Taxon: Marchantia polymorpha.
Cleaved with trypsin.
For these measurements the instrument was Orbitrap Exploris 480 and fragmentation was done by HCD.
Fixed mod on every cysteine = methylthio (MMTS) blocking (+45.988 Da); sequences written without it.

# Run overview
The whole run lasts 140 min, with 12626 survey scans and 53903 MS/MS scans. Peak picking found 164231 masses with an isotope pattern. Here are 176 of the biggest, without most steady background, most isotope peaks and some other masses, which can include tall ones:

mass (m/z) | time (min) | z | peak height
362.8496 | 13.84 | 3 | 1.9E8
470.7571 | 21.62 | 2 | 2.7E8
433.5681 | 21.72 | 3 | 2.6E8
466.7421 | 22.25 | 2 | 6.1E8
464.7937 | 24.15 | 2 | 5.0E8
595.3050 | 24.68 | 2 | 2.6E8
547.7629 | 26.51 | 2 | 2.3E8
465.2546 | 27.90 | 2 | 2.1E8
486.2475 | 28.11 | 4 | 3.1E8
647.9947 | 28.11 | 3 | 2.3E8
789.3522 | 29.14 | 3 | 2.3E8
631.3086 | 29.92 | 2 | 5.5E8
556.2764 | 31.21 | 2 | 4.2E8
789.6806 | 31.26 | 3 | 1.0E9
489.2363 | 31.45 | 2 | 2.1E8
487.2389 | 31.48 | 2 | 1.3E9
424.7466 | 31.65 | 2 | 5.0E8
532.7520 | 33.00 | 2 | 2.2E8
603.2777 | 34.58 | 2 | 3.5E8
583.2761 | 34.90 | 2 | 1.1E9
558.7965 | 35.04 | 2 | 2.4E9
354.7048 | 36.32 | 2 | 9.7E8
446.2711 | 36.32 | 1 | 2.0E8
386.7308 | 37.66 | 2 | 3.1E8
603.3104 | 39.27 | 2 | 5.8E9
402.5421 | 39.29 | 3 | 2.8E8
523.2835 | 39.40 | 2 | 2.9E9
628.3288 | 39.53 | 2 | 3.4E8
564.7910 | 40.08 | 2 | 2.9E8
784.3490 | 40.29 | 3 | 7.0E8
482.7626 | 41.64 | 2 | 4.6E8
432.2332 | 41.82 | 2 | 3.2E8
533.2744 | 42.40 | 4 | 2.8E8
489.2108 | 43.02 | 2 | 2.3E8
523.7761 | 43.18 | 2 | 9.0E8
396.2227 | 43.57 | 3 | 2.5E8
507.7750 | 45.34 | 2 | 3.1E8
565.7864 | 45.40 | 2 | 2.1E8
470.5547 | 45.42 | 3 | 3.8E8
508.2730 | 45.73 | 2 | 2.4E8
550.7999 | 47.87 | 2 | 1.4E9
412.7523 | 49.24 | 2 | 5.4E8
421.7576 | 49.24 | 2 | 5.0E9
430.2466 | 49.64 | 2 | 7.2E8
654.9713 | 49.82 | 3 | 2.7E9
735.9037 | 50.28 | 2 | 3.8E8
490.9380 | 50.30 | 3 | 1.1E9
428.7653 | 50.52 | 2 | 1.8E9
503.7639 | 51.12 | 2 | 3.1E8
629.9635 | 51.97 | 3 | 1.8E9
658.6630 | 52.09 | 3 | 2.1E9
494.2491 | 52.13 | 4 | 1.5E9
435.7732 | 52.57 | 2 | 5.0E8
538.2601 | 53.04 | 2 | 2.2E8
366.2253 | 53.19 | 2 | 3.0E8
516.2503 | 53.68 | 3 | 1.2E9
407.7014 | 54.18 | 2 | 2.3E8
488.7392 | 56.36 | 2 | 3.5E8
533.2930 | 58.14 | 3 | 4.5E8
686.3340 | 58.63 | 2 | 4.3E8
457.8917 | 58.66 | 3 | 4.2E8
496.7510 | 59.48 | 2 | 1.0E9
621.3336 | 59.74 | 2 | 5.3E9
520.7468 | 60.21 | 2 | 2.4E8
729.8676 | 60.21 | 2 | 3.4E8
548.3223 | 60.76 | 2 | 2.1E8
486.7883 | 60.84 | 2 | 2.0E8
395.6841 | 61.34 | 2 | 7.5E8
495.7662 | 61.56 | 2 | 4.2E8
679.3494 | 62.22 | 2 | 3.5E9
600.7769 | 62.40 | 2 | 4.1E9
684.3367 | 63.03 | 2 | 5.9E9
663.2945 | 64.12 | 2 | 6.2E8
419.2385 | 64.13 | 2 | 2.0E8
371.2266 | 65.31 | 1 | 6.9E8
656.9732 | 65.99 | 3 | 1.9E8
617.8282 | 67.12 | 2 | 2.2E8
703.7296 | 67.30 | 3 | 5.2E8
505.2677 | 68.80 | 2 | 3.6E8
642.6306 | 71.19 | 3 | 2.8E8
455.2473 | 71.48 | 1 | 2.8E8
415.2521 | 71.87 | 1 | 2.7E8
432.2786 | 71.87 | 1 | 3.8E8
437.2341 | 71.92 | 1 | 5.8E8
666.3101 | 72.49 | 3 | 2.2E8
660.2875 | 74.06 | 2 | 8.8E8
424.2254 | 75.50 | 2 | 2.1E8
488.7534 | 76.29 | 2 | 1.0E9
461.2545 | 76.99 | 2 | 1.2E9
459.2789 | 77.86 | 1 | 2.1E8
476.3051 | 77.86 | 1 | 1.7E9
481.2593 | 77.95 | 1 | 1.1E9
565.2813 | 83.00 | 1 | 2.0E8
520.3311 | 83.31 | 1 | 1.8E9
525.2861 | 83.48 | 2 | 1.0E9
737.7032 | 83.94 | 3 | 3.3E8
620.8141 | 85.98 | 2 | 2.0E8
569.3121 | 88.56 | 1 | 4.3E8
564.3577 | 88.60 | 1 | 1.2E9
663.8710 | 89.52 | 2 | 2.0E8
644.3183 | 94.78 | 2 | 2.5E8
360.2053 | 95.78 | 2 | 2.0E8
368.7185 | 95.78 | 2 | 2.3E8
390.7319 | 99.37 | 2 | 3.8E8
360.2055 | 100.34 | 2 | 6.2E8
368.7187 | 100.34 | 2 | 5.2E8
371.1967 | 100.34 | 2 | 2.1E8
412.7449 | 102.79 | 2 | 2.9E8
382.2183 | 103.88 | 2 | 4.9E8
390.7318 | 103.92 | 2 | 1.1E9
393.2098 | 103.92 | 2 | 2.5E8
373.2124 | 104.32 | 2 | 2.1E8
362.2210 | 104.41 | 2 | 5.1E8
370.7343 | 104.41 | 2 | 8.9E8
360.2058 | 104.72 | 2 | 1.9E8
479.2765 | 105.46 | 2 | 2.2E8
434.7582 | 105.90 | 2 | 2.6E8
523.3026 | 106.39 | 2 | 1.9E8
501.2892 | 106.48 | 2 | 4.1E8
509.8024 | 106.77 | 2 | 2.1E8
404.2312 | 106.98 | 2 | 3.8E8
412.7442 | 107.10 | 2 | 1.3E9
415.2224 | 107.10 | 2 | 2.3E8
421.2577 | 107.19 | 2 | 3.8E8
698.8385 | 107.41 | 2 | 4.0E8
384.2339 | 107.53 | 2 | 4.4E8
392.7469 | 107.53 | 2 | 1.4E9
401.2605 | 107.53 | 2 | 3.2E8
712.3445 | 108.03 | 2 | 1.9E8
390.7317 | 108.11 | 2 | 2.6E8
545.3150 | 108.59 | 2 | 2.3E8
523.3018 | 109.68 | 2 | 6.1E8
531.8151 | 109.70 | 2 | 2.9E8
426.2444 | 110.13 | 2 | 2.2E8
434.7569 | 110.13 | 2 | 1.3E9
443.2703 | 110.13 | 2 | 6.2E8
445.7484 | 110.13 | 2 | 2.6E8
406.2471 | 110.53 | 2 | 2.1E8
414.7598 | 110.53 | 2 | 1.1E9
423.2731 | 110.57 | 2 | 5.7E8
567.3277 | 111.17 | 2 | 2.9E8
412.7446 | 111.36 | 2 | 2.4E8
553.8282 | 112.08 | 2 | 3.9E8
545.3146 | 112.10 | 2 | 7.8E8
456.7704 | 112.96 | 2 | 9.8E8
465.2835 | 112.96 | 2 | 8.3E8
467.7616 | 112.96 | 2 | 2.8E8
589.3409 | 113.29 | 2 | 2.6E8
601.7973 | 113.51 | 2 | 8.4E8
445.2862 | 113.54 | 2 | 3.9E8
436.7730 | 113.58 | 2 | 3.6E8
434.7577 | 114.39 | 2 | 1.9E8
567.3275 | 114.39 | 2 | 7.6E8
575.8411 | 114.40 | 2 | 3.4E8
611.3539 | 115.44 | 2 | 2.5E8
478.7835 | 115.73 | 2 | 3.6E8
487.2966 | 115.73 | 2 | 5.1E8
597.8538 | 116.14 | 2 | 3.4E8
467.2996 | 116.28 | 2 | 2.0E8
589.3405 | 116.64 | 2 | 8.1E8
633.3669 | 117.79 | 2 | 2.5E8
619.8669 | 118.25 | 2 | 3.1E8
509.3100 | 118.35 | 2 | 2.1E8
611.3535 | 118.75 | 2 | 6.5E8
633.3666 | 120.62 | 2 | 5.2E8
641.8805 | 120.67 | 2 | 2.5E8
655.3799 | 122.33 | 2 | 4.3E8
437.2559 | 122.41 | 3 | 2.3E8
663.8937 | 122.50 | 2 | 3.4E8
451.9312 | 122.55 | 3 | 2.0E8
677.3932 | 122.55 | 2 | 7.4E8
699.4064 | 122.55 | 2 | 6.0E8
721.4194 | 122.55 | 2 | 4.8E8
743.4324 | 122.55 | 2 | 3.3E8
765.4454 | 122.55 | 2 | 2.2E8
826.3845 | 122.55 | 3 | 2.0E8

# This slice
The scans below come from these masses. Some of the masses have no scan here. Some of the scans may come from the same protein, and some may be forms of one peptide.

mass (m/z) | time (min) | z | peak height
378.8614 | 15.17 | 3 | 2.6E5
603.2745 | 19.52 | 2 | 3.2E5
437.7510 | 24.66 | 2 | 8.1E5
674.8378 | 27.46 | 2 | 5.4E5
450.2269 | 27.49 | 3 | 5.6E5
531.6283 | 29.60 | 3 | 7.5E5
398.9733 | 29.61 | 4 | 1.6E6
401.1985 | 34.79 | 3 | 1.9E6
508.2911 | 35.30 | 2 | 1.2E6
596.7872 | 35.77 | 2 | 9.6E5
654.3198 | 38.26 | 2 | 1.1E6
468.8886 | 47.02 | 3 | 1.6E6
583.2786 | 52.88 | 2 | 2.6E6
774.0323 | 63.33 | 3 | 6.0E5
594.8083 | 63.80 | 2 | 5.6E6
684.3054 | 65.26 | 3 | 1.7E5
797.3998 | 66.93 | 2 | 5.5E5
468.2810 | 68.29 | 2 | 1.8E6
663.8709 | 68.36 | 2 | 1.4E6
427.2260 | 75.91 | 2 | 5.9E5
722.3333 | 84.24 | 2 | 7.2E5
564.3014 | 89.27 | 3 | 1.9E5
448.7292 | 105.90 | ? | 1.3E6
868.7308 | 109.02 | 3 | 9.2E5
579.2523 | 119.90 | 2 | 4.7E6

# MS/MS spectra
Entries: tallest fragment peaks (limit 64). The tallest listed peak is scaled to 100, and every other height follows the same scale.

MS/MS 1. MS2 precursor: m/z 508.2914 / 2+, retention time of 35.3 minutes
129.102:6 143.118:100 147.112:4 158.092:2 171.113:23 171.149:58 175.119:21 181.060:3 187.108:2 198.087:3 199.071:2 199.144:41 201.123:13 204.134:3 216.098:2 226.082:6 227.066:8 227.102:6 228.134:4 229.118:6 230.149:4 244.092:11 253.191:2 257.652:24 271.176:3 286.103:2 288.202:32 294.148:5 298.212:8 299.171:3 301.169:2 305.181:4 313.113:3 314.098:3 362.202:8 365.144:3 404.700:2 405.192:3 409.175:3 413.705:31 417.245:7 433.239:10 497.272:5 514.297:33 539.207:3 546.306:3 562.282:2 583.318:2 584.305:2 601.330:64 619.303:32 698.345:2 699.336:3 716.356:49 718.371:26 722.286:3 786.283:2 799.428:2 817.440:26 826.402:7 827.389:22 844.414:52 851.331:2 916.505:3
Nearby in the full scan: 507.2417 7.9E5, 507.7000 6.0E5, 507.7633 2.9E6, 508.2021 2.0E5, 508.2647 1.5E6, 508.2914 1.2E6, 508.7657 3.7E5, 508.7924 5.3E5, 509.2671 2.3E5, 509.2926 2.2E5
Best match: VVVVGEAGTGK (99%)
Peak assignments: a2 171.149; b2 199.144; y7 619.303; y8 718.371; y9 817.440; y5 433.239; y4 362.202; b3 298.212; y1-H2O 129.102; y1 147.112; y3 305.181; y2 204.134; int GTG-H2O 198.087; y10 916.505; int GTG 216.098; y9-H2O 799.428; y6 562.282; y2-NH3 187.108
Another precursor seems to contribute: AVQDSPELR/2 at m/z 507.76, with b2 171.113; y1 175.119; y2 288.202; b3 299.171; y3 417.245; y4 514.297; y5 601.330; y6 716.356; y7 844.414

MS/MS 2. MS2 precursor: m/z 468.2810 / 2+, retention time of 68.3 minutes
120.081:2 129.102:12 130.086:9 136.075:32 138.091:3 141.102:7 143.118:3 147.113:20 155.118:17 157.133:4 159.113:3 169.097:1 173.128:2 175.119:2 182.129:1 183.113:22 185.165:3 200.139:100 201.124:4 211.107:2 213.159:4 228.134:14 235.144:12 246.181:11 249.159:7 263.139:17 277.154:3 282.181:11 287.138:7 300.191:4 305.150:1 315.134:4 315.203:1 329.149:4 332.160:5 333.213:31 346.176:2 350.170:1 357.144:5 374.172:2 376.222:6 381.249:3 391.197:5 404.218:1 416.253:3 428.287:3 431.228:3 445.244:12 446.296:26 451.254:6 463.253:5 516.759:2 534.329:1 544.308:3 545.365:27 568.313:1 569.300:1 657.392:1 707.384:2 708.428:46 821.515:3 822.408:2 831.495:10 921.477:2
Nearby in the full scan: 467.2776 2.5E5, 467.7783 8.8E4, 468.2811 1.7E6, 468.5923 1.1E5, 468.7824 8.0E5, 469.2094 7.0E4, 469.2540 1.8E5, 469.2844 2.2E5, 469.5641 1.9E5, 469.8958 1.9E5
Best match: NLYVISVK (99%)
Peak assignments: a2 200.139; y6 708.428; immonium Y 136.075; y3 333.213; y5 545.365; y4 446.296; int IS-H2O 183.113; y1 147.113; int YV 263.139; b2 228.134; y1-H2O 129.102; int YV-CO 235.144; int VIS-H2O 282.181; y2 246.181; y1-NH3 130.086; int LY-CO 249.159; int LYV 376.222; b3 391.197; int YVIS 463.253; int VIS 300.191; int IS 201.124; int VI 213.159; y4-H2O 428.287; int LY 277.154; y7 821.515; int VI-CO 185.165; b2-NH3 211.107; b3-NH3 374.172; int IS-CO 173.128; y3-H2O 315.203

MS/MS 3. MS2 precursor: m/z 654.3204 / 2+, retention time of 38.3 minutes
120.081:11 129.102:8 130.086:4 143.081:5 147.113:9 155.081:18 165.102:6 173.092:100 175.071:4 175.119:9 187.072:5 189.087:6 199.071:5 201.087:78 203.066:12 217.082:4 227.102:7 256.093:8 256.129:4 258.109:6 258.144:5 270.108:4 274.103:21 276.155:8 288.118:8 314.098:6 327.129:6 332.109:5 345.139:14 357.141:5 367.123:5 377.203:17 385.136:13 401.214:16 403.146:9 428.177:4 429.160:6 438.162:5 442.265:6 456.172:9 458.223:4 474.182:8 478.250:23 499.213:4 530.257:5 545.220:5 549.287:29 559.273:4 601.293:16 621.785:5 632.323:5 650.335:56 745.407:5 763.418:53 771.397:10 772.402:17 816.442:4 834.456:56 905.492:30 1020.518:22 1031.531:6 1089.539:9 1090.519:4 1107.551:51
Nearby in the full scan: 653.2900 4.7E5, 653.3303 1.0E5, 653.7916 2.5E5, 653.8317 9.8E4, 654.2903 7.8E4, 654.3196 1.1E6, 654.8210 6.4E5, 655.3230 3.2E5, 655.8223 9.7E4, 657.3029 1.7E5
Best match: AESDAALTATTEK (99%)
Peak assignments: a2 173.092; b2 201.087; y6 650.335; y8 834.456; y7 763.418; y11 1107.551; y9 905.492; y5 549.287; y4 478.250; y10 1020.518; int SDA 274.103; y3 377.203; int SDAA 345.139; b4-H2O 385.136; int SD 203.066; y1 147.113; y11-H2O 1089.539; b5-H2O 456.172; b4 403.146; b5 474.182; b3 288.118; y1-H2O 129.102; y2 276.155; int SDA-H2O 256.093; int ES-CO 189.087; int DAA 258.109; int ESD-H2O 314.098; int ES-H2O 199.071; y7-H2O 745.407; int ESD 332.109; y6-H2O 632.323; y2-H2O 258.144; int AA 143.081; int DA 187.072; b6 545.220; int ES 217.082; int SD-CO 175.071; b3-H2O 270.108; y11-NH3 1090.519; y8-H2O 816.442; y1-NH3 130.086

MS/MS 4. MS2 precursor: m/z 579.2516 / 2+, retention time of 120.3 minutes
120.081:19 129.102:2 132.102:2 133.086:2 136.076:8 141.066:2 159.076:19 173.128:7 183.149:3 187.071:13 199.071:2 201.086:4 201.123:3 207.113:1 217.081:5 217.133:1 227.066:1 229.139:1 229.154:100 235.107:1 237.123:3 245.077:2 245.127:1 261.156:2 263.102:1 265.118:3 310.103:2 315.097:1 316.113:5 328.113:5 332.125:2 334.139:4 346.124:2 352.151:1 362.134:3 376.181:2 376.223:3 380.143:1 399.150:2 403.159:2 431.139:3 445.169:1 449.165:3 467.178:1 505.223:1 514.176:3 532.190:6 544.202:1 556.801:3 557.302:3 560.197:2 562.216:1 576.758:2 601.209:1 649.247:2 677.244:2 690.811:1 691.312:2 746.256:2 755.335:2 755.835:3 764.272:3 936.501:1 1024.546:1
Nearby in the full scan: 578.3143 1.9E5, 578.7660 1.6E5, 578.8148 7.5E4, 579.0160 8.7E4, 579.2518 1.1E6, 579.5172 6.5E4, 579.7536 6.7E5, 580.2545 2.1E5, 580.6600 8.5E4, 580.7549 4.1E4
Best match: DAEDTYSFPL (99%)
Peak assignments: y2 229.154; a2 159.076; immonium F 120.081; b2 187.071; immonium Y 136.076; b5 532.190; b3 316.113; int EDT-H2O 328.113; int DT 217.081; int TYS-H2O 334.139; int AE 201.086; y3 376.223; b4 431.139; int TY-CO 237.123; b7-H2O 764.272; b5-H2O 514.176; int DTY-H2O 362.134; int TY 265.118; b6-H2O 677.244; int EDT 346.124; int ED 245.077; int DT-H2O 199.071; y1 132.102; int TYS 352.151; int SF-CO 207.113; int ED-H2O 227.066; int FP 245.127; int FP-CO 217.133; int SF 235.107; int DTYS 467.178; int DTY 380.143

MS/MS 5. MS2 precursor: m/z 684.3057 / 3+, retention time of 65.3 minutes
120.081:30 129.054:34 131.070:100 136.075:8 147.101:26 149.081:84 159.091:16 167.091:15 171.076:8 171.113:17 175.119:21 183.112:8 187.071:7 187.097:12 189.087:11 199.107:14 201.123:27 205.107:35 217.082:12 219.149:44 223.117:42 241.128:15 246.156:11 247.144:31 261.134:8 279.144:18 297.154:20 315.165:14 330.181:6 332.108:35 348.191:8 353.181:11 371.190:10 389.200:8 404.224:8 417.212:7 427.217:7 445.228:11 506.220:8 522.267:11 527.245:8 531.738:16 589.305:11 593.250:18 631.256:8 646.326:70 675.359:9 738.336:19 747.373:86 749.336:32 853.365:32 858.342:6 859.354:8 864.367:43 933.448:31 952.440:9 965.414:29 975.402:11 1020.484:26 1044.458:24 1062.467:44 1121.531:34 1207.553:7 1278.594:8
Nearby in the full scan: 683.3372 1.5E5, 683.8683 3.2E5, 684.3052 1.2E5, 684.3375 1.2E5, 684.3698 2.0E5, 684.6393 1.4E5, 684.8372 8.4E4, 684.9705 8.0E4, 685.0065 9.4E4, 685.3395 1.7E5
Best match: TDDLGESGTIPTN[+0.9840]GVSSEDR (99%)
Peak assignments: y10 1062.467; y8 864.367; b3 332.108; y7 749.336; y9 965.414; y10-H2O 1044.458; y1 175.119; y5 593.250; y10 2+ 531.738; b2 217.082; a2 189.087; y4 506.220; b6 631.256; int IPTN[+0.9840] 427.217; b9-H2O 858.342

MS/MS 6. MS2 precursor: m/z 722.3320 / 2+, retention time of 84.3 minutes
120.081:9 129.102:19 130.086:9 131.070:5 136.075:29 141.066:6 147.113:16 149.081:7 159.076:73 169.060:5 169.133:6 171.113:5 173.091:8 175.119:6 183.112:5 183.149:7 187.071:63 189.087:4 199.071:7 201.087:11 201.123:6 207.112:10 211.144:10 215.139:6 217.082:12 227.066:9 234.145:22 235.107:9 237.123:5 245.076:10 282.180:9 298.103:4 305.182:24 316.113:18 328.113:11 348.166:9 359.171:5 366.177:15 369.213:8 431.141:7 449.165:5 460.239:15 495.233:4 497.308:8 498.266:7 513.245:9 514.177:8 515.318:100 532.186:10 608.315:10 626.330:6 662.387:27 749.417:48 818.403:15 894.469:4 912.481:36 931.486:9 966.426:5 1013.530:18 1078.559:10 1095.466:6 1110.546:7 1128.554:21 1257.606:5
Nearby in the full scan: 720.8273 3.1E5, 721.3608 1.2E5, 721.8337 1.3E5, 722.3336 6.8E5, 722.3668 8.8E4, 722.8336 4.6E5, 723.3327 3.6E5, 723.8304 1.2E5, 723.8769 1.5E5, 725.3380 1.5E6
Against scan 4, this peptide measures about 286.16 Da heavier. Recurring here: scan 4's b2, b3, b4 and b5. Shifted by that mass: scan 4's y2 to 515.318 (y5 here), y3 to 662.387 (y6 here).
Best match: DAEDTYSFPLASK (99%)
Peak assignments: y5 515.318; a2 159.076; b2 187.071; y7 749.417; y8 912.481; immonium Y 136.075; y6 662.387; y3 305.182; y2 234.145; y10 1128.554; y1-H2O 129.102; b3 316.113; y9 1013.530; y1 147.113; int DT 217.082; int AE 201.087; b5 532.186; int ED 245.076; int PL 211.144; int SF-CO 207.112; immonium F 120.081; int SF 235.107; int ED-H2O 227.066; y1-NH3 130.086; int PLA 282.180; int PLAS 369.213; int AE-CO 173.091; b5-H2O 514.177; y5-H2O 497.308; int PL-CO 183.149; b4 431.141; int DT-H2O 199.071; y10-H2O 1110.546; y9-H2O 2+ 498.266; y11 1257.606; b2-H2O 169.060; b3-H2O 298.103; int DT-CO 189.087; y8-H2O 894.469

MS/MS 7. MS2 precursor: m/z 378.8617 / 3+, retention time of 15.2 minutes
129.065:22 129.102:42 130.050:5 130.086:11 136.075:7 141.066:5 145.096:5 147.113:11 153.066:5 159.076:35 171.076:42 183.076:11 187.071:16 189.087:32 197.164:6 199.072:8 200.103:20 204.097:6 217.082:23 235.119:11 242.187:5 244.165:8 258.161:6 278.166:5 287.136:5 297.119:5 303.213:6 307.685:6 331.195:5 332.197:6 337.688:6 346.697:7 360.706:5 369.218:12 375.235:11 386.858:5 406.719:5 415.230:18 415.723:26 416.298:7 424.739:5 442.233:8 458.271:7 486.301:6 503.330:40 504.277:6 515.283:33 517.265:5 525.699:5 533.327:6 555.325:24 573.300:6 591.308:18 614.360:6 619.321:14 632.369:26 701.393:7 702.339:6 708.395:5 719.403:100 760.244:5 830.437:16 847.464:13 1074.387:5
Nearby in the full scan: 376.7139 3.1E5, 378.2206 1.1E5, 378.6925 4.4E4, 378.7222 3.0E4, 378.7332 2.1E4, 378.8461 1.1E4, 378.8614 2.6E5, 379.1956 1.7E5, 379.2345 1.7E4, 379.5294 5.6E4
Best match: TDAQSESLRK (99%)
Peak assignments: y6 719.403; y1-H2O 129.102; y4 503.330; int DA-CO 159.076; a2 189.087; y7-NH3 2+ 415.723; y5 632.369; b2 217.082; int AQ 200.103; y7-H2O 2+ 415.230; int DA 187.071; y7-NH3 830.437; y7 847.464; y1 147.113; y1-NH3 130.086; b2-H2O 199.072; y3 416.298; y6-H2O 701.393; y5-H2O 2+ 307.685; y5-H2O 614.360; y4-NH3 486.301; y2 303.213; y9 2+ 517.265; int AQS 287.136

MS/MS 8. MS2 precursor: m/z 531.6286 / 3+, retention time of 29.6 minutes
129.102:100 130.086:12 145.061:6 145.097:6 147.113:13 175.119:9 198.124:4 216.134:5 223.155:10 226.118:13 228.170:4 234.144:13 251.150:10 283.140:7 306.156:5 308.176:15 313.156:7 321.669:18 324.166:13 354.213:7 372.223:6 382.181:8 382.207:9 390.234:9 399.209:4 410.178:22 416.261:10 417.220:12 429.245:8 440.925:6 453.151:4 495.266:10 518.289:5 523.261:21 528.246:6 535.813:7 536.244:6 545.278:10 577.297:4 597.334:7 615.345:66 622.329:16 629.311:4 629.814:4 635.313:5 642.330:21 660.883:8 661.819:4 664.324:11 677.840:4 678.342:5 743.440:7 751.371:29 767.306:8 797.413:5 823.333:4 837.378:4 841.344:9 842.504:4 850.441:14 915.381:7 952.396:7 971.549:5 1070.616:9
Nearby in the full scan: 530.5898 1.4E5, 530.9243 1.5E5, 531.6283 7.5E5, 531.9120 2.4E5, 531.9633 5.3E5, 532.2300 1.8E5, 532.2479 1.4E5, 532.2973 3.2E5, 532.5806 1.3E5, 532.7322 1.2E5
Best match: SGQHIVEVKPQGVSK (99%)
Peak assignments: y1-H2O 129.102; y6 615.345; b7 751.371; b4 410.178; b5 523.261; b6 622.329; y6 2+ 308.176; b8 850.441; int PQ 226.118; y1 147.113; y2 234.144; y1-NH3 130.086; int HI-CO 223.155; a5 495.266; int HI 251.150; int PQGV 382.207; y4 390.234; y10 1070.616; a4 382.181; y12 2+ 660.883; y7 743.440; y6-H2O 597.334; int PQG 283.140; y10 2+ 535.813; int KPQ 354.213; y7 2+ 372.223; b2 145.061; y12 3+ 440.925; y2-H2O 216.134; y5 518.289; y9 971.549; int PQ-CO 198.124; int VK 228.170; y8 842.504

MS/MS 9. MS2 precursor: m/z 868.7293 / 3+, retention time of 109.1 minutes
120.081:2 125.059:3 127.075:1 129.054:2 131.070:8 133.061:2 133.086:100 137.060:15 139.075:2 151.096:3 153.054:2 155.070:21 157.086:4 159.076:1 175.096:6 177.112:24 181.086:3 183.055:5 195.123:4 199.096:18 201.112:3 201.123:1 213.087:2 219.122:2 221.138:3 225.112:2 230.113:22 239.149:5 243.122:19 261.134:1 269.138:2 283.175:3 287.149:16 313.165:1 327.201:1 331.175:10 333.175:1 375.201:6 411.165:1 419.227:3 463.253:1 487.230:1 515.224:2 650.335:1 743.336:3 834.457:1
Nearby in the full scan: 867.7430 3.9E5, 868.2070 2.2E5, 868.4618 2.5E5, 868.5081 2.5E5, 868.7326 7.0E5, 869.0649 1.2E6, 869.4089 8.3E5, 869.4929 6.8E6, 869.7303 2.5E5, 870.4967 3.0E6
Best match: DAEDTYSFPLASAESDAALTATTEK (60%)
Peak assignments: immonium F 120.081; y6 650.335; y8 834.457; a2 159.076

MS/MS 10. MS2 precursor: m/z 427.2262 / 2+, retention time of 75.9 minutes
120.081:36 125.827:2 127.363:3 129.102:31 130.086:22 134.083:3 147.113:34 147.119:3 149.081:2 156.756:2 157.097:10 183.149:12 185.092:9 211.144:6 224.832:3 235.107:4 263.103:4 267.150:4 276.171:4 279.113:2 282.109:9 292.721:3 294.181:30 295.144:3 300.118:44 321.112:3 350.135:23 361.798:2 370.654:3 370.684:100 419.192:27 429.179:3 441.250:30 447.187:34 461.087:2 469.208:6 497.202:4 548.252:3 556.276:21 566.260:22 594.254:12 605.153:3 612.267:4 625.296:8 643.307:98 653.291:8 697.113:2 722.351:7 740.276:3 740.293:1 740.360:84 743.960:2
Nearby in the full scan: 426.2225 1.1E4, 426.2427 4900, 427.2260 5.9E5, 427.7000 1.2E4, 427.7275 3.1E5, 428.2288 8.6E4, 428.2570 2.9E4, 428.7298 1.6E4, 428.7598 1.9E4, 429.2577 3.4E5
Best match: LPSDFFK (99%)
Peak assignments: y6 2+ 370.684; y5 643.307; y6 740.360; int PSD 300.118; immonium F 120.081; y1 147.113; int PSDF 447.187; y1-H2O 129.102; y3 441.250; y2 294.181; int SDF 350.135; y1-NH3 130.086; y4 556.276; int PSDFF 594.254; a2 183.149; int PS-CO 157.097; int PS 185.092; int PSD-H2O 282.109; y5-H2O 625.296; y6-H2O 722.351; b2 211.144; int FF-CO 267.150; int SDFF 497.202; y2-H2O 276.171; int DF 263.103; int DF-CO 235.107; int FF 295.144

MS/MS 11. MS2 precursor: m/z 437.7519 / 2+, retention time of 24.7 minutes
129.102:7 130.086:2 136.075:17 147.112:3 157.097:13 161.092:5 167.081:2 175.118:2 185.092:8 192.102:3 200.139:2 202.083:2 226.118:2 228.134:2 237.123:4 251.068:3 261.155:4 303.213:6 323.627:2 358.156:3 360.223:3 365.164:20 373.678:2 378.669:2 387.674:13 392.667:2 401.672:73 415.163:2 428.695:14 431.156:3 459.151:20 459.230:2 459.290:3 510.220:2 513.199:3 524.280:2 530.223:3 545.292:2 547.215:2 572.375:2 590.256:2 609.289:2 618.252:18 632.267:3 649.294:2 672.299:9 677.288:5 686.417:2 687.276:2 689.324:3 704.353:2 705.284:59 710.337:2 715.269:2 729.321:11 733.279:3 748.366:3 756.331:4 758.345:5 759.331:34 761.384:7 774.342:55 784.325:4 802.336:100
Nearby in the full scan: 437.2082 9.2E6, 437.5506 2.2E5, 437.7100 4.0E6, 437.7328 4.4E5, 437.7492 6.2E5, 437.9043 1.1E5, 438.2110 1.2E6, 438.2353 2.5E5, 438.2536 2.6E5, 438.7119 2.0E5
Best match: TSNIVVNK (90%)
Peak assignments: y1-H2O 129.102; a2 161.092; y2 261.155; y3 360.223; y4 459.290; y1 147.112; y6 686.417; y1-NH3 130.086; y5 572.375

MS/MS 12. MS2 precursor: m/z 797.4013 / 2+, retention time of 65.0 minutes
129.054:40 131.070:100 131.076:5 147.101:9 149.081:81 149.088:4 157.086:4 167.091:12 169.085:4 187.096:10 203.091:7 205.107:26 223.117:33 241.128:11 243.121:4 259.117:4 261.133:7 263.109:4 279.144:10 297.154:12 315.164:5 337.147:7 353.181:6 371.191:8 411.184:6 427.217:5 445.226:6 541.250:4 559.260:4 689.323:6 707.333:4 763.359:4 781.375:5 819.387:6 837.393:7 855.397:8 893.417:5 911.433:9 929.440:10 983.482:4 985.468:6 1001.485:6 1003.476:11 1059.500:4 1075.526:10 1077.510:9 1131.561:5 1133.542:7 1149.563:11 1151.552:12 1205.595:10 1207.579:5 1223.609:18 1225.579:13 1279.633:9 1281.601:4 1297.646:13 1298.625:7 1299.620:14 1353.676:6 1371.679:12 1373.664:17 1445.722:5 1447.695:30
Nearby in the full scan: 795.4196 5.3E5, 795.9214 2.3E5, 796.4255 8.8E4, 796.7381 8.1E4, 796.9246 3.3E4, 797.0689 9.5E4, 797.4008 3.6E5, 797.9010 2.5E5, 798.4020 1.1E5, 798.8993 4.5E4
Best match: no confident match

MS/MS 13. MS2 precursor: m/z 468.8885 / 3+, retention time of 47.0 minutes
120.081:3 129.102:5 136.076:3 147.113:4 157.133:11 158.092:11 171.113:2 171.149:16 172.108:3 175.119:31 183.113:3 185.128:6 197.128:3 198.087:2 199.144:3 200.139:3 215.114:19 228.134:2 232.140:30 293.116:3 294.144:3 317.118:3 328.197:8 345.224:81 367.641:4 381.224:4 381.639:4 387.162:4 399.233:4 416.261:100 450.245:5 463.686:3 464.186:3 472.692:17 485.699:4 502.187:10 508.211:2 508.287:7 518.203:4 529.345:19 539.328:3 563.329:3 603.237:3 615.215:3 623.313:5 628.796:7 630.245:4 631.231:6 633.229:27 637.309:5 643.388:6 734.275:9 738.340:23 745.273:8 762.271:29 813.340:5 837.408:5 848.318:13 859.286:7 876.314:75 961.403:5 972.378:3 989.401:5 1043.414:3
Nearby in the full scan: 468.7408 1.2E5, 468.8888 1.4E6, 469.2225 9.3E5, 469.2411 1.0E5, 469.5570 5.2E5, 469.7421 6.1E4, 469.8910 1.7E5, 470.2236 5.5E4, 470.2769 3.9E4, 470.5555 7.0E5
Best match: MDRDDENLALGR (99%)
Peak assignments: y4 416.261; y3 345.224; b7 876.314; y1 175.119; y2 232.140; b6 762.271; b5 633.229; y2-NH3 215.114; y5 529.345; a7 848.318; y1-NH3 158.092; int LA-CO 157.133; int DRDD 502.187; a6 734.275; y3-NH3 328.197; b7-NH3 859.286; y11-NH3 2+ 628.796; y6 643.388; int LA 185.128; y11 2+ 637.309; a8 961.403; b8 989.401; b6 2+ 381.639; int DRD 387.162; y4-NH3 399.233; b4 518.203; int NL-CO 200.139; b5-H2O 615.215; b8-NH3 972.378; b5 2+ 317.118; b9-NH3 1043.414; int NL 228.134; int LG 171.113
Another precursor seems to contribute: VVDDGLYR/2 at m/z 468.74, with b2 199.144; y4 508.287; y5 623.313; y6 738.340; y7 837.408

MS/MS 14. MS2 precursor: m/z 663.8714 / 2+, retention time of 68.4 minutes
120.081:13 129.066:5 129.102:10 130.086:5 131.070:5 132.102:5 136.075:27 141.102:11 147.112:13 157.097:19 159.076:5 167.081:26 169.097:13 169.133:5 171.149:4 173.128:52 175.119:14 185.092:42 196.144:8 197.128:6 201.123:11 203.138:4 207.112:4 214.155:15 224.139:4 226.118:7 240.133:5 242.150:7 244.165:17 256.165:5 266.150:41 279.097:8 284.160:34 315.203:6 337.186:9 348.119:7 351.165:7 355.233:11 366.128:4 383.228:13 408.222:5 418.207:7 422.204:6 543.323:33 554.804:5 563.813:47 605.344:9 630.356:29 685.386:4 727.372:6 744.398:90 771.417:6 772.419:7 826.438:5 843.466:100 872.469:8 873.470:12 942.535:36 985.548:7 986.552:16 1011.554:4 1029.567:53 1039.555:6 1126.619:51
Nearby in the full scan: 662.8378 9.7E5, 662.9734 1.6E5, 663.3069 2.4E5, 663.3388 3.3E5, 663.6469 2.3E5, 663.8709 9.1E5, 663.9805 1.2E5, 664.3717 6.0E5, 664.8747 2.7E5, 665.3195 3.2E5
Best match: SLPSVVNSPTGLR (99%)
Peak assignments: y8 843.466; y7 744.398; y10 1029.567; a2 173.128; y11 1126.619; y11 2+ 563.813; int PS 185.092; int PSV-H2O 266.150; y9 942.535; int PSV 284.160; y5 543.323; y6 630.356; int PS-H2O 167.081; int PS-CO 157.097; y1 175.119; int PSVV 383.228; b2 201.123; y7-NH3 727.372; y11-H2O 2+ 554.804; y8-NH3 826.438; int TG 159.076; y10-H2O 1011.554

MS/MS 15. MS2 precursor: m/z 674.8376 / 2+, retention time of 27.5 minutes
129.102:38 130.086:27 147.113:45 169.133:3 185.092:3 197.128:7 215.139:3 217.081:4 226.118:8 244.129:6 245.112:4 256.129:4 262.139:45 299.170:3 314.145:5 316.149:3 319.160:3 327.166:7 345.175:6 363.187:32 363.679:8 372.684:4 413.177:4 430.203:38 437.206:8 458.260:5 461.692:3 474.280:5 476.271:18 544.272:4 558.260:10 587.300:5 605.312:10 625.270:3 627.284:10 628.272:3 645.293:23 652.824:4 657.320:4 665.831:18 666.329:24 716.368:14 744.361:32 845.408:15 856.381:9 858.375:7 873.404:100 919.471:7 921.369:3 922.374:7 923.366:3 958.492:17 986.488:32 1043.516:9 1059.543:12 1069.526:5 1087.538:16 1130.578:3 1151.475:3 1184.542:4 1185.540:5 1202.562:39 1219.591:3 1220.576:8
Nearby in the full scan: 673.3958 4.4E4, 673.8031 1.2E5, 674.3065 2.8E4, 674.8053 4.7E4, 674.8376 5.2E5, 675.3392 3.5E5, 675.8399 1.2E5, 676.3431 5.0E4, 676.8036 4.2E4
Best match: RASDQSVELTDK (99%)
Peak assignments: b8 873.404; y1 147.113; y2 262.139; b11 1202.562; y1-H2O 129.102; b4 430.203; b7 744.361; y3 363.187; b9 986.488; y1-NH3 130.086; precursor-NH3 2+ 666.329; b6 645.293; precursor-H2O 2+ 665.831; y4 476.271; a9 958.492; b10 1087.538; a8 845.408; a7 716.368; a10 1059.543; y5 605.312; b6-H2O 627.284; b5 558.260; b8-NH3 856.381; b7-H2O 2+ 363.679; b8 2+ 437.206; y8 919.471; int LT-H2O 197.128; y2-H2O 244.129; y3-H2O 345.175; b6-H2O 2+ 314.145; b10-H2O 1069.526; y4-H2O 458.260; b11-NH3 1185.540; y5-H2O 587.300; b7 2+ 372.684; b4-NH3 413.177; int TD 217.081; b11-H2O 1184.542; b10 2+ 544.272; y2-NH3 245.112; b6-NH3 628.272; int SVE 316.149; int LT 215.139

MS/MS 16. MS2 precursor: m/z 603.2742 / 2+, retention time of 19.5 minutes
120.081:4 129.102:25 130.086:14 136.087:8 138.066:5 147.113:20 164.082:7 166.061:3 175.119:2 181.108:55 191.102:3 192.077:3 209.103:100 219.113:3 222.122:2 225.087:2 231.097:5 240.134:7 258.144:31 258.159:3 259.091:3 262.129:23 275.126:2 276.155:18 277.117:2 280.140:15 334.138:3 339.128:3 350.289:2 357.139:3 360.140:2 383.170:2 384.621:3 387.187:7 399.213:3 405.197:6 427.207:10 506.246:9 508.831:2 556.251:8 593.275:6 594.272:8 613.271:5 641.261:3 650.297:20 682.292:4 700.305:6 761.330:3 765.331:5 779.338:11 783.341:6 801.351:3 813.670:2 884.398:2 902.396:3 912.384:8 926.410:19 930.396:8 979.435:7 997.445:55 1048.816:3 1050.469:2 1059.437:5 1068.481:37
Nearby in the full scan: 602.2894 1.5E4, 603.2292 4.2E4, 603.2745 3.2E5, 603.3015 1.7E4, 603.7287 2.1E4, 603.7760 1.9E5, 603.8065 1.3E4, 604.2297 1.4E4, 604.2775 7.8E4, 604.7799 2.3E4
Best match: HARTDEAMM[+15.9949]K (20%); or HARTDEAM[+15.9949]MK (5%); or HATRDEAMM[+15.9949]K (5%)
Peak assignments, assuming the first: b2 209.103; a2 181.108; y8 997.445; y9 1068.481; y1-H2O 129.102; y1 147.113; y1-NH3 130.086; precursor-H2O 2+ 594.272; y8-H2O 979.435; b9 1059.437; y9-H2O 1050.469

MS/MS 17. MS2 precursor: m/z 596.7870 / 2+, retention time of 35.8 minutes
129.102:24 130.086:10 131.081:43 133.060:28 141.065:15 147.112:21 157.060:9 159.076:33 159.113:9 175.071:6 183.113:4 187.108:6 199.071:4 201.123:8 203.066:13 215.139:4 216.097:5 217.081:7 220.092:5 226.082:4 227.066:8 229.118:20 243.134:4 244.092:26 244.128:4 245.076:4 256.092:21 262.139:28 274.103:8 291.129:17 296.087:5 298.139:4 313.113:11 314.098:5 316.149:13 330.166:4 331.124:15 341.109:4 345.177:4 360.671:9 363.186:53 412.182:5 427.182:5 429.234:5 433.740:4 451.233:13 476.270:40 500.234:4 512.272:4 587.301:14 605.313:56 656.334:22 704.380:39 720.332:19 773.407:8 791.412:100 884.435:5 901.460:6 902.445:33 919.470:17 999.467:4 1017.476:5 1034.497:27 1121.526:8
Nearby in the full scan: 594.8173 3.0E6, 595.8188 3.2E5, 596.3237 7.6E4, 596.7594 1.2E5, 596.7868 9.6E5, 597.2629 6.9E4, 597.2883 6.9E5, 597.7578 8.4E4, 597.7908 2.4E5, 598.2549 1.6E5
Relative to scan 15, this peptide measures about 156.10 Da lighter. The peaks in common include that scan's y1, y2, y3, y4, y5 and y8. Shifted by that mass: that scan's b4 to 274.103 (b3 here).
Best match: ASDQSVELTDK (99%)
Peak assignments: y7 791.412; y5 605.313; y3 363.186; a2 131.081; y4 476.270; y6 704.380; y8-NH3 902.445; b2 159.076; y2 262.139; y9 1034.497; int DQ 244.092; y1-H2O 129.102; y1 147.112; b3-H2O 256.092; int VE 229.118; y8 919.470; b2-H2O 141.065; int SDQ 331.124; y5-H2O 587.301; int SD 203.066; y8-H2O 2+ 451.233; int SVE 316.149; int SDQ-H2O 313.113; y1-NH3 130.086; int SV-CO 159.113; y7-H2O 773.407; y10 1121.526; int VE-CO 201.123; b3 274.103; int TD 217.081; int SD-CO 175.071; int SV 187.108; y8-H2O 901.460; y9-NH3 1017.476; int QS 216.097; int SVEL 429.234; int EL 243.134; int SVE-H2O 298.139; y2-H2O 244.128; int TD-H2O 199.071; int LT 215.139; y3-H2O 345.177; int LTD 330.166

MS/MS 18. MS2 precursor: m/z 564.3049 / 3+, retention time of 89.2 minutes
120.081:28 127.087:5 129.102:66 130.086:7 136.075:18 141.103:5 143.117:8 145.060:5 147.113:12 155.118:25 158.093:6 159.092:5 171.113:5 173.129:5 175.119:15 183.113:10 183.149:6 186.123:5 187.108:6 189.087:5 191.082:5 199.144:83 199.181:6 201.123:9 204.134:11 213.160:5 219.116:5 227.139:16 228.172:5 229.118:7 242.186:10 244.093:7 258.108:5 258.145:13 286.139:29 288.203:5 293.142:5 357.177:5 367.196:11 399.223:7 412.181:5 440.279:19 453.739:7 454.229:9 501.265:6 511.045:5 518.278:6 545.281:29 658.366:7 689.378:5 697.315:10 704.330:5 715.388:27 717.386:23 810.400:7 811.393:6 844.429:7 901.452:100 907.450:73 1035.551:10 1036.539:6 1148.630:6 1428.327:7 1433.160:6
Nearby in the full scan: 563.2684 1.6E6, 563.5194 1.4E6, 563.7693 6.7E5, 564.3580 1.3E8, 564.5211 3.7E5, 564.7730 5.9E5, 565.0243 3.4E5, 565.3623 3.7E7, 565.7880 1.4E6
Best match: SGIGDILKPLNSEYGK (99%)
Peak assignments: y8 907.450; y1-H2O 129.102; int IGD 286.139; y13 2+ 717.386; immonium Y 136.075; b3 258.145; y1 147.113; y3 367.196; y2 204.134; y6 697.315; y9 1035.551; y8 2+ 454.229; y1-NH3 130.086; y7 810.400; int IGDI 399.223; y10 1148.630; y2-NH3 187.108; y9 2+ 518.278; y2-H2O 186.123; b2 145.060; b5-H2O 412.181

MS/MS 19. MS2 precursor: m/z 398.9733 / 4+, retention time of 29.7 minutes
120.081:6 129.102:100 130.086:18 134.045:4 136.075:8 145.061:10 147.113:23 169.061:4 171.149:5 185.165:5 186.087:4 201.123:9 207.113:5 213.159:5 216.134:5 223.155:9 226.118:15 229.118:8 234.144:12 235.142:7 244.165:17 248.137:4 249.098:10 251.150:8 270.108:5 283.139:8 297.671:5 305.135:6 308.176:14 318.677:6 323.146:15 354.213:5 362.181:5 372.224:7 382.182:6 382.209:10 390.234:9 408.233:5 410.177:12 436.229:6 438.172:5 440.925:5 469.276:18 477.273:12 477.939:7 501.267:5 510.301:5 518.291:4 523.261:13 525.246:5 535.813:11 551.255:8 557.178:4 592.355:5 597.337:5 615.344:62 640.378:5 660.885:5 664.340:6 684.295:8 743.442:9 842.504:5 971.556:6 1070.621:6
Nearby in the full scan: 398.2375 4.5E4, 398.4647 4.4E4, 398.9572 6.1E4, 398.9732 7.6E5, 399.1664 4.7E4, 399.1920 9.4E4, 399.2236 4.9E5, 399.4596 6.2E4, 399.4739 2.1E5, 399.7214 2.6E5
Same neutral mass as scan 8, at another charge and at about the same time. Shared peaks include scan 8's y7, y7 2+, y8, y9, y10, y10 2+, y12 2+ and y12 3+.
Best match: SGQHIVEVKPQGVSK (99%)
Peak assignments: y1-H2O 129.102; y6 615.344; y1 147.113; y1-NH3 130.086; int PQ 226.118; int GQH 323.146; y6 2+ 308.176; b5 523.261; y2 234.144; b4 410.177; y9-H2O 2+ 477.273; y10 2+ 535.813; int PQGV 382.209; b2 145.061; int VE-CO 201.123; int HI-CO 223.155; y4 390.234; y7 743.442; int HI 251.150; int PQG 283.139; int VE 229.118; y7 2+ 372.224; y9 971.556; a4 382.182; int GQHI 436.229; y10 1070.621; y2-H2O 216.134; y12 3+ 440.925; y6-H2O 597.337; y8 842.504; int KPQ 354.213; y12 2+ 660.885; y5-NH3 501.267; int IV-CO 185.165; int IV 213.159; y11 2+ 592.355; y5 518.291; int GQ 186.087

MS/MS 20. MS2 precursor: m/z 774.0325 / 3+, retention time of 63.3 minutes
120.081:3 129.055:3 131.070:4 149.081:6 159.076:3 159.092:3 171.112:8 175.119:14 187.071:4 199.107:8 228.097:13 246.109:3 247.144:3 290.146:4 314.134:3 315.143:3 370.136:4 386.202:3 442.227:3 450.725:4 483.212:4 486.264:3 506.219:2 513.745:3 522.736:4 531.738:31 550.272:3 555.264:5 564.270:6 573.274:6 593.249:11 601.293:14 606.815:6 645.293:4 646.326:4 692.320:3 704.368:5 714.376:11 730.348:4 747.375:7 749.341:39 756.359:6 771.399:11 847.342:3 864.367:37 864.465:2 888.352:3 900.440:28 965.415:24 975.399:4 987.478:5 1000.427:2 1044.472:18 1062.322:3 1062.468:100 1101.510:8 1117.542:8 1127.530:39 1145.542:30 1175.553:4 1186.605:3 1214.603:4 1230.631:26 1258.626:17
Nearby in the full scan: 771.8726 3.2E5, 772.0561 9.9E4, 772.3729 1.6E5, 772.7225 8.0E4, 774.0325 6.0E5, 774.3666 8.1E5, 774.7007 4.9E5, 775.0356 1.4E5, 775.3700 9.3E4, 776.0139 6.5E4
Against scan 5, this peptide measures about 269.18 Da heavier. Shared peaks include that scan's y1, y4, y5, y7, y8, y9, y10 and y10 2+. Shifted by that mass: scan 5's b2 to 486.264 (b4 here), b3 to 601.293 (b5 here), b6 to 900.440 (b8 here).
Best match: LRTDDLGESGTIPTN[+0.9840]GVSSEDR (99%)
Peak assignments: y10 1062.468; b11-H2O 1127.530; y7 749.341; y8 864.367; y10 2+ 531.738; b11 1145.542; b8 900.440; a12 1230.631; y9 965.415; b12 1258.626; b5 601.293; y1 175.119; int SGT-H2O 228.097; b7 771.399; b6 714.376; y5 593.249; int LG 171.112; int PT 199.107; a11 1117.542; b11-H2O 2+ 564.270; b11 2+ 573.274; b9 987.478; y11 1175.553; y9 2+ 483.212; b8 2+ 450.725; y10-H2O 2+ 522.736; int GE 187.071; y2 290.146; b4 486.264; b10-H2O 2+ 513.745; int GT 159.076; y6 692.320; int SGT 246.109; y8-NH3 847.342; int PTN[+0.9840] 314.134; b7 2+ 386.202; y4 506.219

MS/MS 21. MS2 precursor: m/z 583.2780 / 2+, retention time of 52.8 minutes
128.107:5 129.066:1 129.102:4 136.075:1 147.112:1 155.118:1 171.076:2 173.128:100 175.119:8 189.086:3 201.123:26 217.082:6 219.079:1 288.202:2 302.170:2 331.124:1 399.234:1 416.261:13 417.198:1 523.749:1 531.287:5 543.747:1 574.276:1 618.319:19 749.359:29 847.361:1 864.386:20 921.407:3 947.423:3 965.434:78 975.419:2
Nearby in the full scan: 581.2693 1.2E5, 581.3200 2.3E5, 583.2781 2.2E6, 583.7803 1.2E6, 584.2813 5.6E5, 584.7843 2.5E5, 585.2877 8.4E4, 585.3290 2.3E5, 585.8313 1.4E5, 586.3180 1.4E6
Best match: TVTDMSDQLR (99%)
Peak assignments: a2 173.128; y8 965.434; y6 749.359; b2 201.123; y7 864.386; y5 618.319; y3 416.261; y1 175.119; int TD 217.082; y4 531.287; y8-H2O 947.423; int TD-CO 189.086; b3 302.170; y2 288.202; b4 417.198; y3-NH3 399.234; y7-NH3 847.361; y9-H2O 2+ 523.749; precursor-H2O 2+ 574.276; int MS 219.079; int SDQ 331.124

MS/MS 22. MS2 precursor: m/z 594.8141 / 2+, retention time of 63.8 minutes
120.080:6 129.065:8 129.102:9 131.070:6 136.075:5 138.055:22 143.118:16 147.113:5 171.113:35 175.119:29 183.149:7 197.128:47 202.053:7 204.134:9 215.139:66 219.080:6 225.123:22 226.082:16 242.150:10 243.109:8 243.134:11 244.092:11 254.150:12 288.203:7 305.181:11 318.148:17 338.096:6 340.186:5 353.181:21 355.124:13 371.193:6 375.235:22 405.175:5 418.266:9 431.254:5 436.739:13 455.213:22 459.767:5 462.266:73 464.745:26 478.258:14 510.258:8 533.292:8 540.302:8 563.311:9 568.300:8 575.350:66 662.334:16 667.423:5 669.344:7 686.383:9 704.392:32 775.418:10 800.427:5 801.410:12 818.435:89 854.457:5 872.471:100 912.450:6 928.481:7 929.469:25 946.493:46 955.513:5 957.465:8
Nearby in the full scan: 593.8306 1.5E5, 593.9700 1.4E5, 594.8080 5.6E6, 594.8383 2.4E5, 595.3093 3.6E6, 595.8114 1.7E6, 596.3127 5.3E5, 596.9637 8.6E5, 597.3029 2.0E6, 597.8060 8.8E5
Best match: ELQNELSSIR (99%)
Peak assignments: y7 818.435; y4 462.266; a2 215.139; y5 575.350; y8 946.493; y6 704.392; y1 175.119; y8-H2O 2+ 464.745; y8-NH3 929.469; b2-H2O 225.123; y3 375.235; b3-H2O 353.181; int NE-H2O 226.082; y7-NH3 801.410; int NE 244.092; b2 243.134; int LQ 242.150; y6-H2O 686.383; int QN 243.109; y2 288.203; y8-H2O 928.481; b3 371.193; y7-H2O 800.427

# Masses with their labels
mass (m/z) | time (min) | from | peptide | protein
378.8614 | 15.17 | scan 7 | TDAQSESLRK | a variant or close relative of Uncharacterized protein (A0AAF6B7L0)
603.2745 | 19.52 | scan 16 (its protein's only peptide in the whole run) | HARTDEAMM[+15.9949]K (only a guess) | Uncharacterized protein (A0A176VGS4), if the peptide is right (rests on one peptide)
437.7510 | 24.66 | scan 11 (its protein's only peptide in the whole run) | TSNIVVNK | CCAAT-binding factor domain-containing protein (A0A176VHU7) (rests on one peptide)
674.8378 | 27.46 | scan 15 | RASDQSVELTDK | Mitochondrial Rho GTPase (A0A176VVL6)
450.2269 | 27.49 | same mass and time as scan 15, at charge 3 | RASDQSVELTDK | Mitochondrial Rho GTPase (A0A176VVL6)
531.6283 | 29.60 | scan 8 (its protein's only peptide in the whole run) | SGQHIVEVKPQGVSK | Uncharacterized protein (A0A176VZR0) (rests on one peptide)
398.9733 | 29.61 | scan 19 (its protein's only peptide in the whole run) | SGQHIVEVKPQGVSK | Uncharacterized protein (A0A176VZR0) (rests on one peptide)
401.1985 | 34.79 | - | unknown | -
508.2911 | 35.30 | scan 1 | VVVVGEAGTGK | Mitochondrial Rho GTPase (A0A176VVL6)
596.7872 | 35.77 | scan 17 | ASDQSVELTDK | Mitochondrial Rho GTPase (A0A176VVL6)
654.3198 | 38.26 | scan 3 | AESDAALTATTEK | Uncharacterized protein (A0AAF6B7L0)
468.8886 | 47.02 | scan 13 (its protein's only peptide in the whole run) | MDRDDENLALGR | Sugar phosphate transporter domain-containing protein (A0A176W2Y5) (rests on one peptide)
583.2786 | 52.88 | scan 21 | TVTDMSDQLR | Uncharacterized protein (A0AAF6B7L0)
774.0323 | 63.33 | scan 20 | LRTDDLGESGTIPTN[+0.9840]GVSSEDR | STAS domain-containing protein (A0A176WQ44)
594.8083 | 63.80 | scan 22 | ELQNELSSIR | RING-type E3 ubiquitin transferase (A0A176WA75)
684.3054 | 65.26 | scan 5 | TDDLGESGTIPTN[+0.9840]GVSSEDR | STAS domain-containing protein (A0A176WQ44)
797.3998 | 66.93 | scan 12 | unknown | -
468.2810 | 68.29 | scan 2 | NLYVISVK | 60S ribosomal protein L23 (A0A176WLT4)
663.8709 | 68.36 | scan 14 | SLPSVVNSPTGLR | RING-type E3 ubiquitin transferase (A0A176WA75)
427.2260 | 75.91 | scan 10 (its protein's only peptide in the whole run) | LPSDFFK | Mediator complex subunit 14 (A0A176WHZ1) (rests on one peptide)
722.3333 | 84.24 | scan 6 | DAEDTYSFPLASK | Uncharacterized protein (A0AAF6B7L0)
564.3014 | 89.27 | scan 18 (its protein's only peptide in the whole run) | SGIGDILKPLNSEYGK | psbH (rests on one peptide)
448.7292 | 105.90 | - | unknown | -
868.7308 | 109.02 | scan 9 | DAEDTYSFPLASAESDAALTATTEK (uncertain) | Uncharacterized protein (A0AAF6B7L0), if the peptide is right
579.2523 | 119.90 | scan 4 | DAEDTYSFPL | Uncharacterized protein (A0AAF6B7L0)

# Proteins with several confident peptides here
- Scans 1, 15 and 17: 3 peptides of Mitochondrial Rho GTPase (AXG93_4530s1130, A0A176VVL6). These scans cover residues 9-19 and 296-307 of its 637 residues.
- Scans 3, 4, 6, 7 and 21: 5 peptides of Uncharacterized protein (Mp_4g07930, A0AAF6B7L0) or of its close relatives. Scan 9 may belong here too.
- Scans 5 and 20: 2 peptides of STAS domain-containing protein (AXG93_3791s1010, A0A176WQ44). These scans cover residues 15-36 of its 675 residues.
- Scans 14 and 22: 2 peptides of RING-type E3 ubiquitin transferase (AXG93_773s1640, A0A176WA75). These scans cover residues 545-557 and 579-588 of its 608 residues.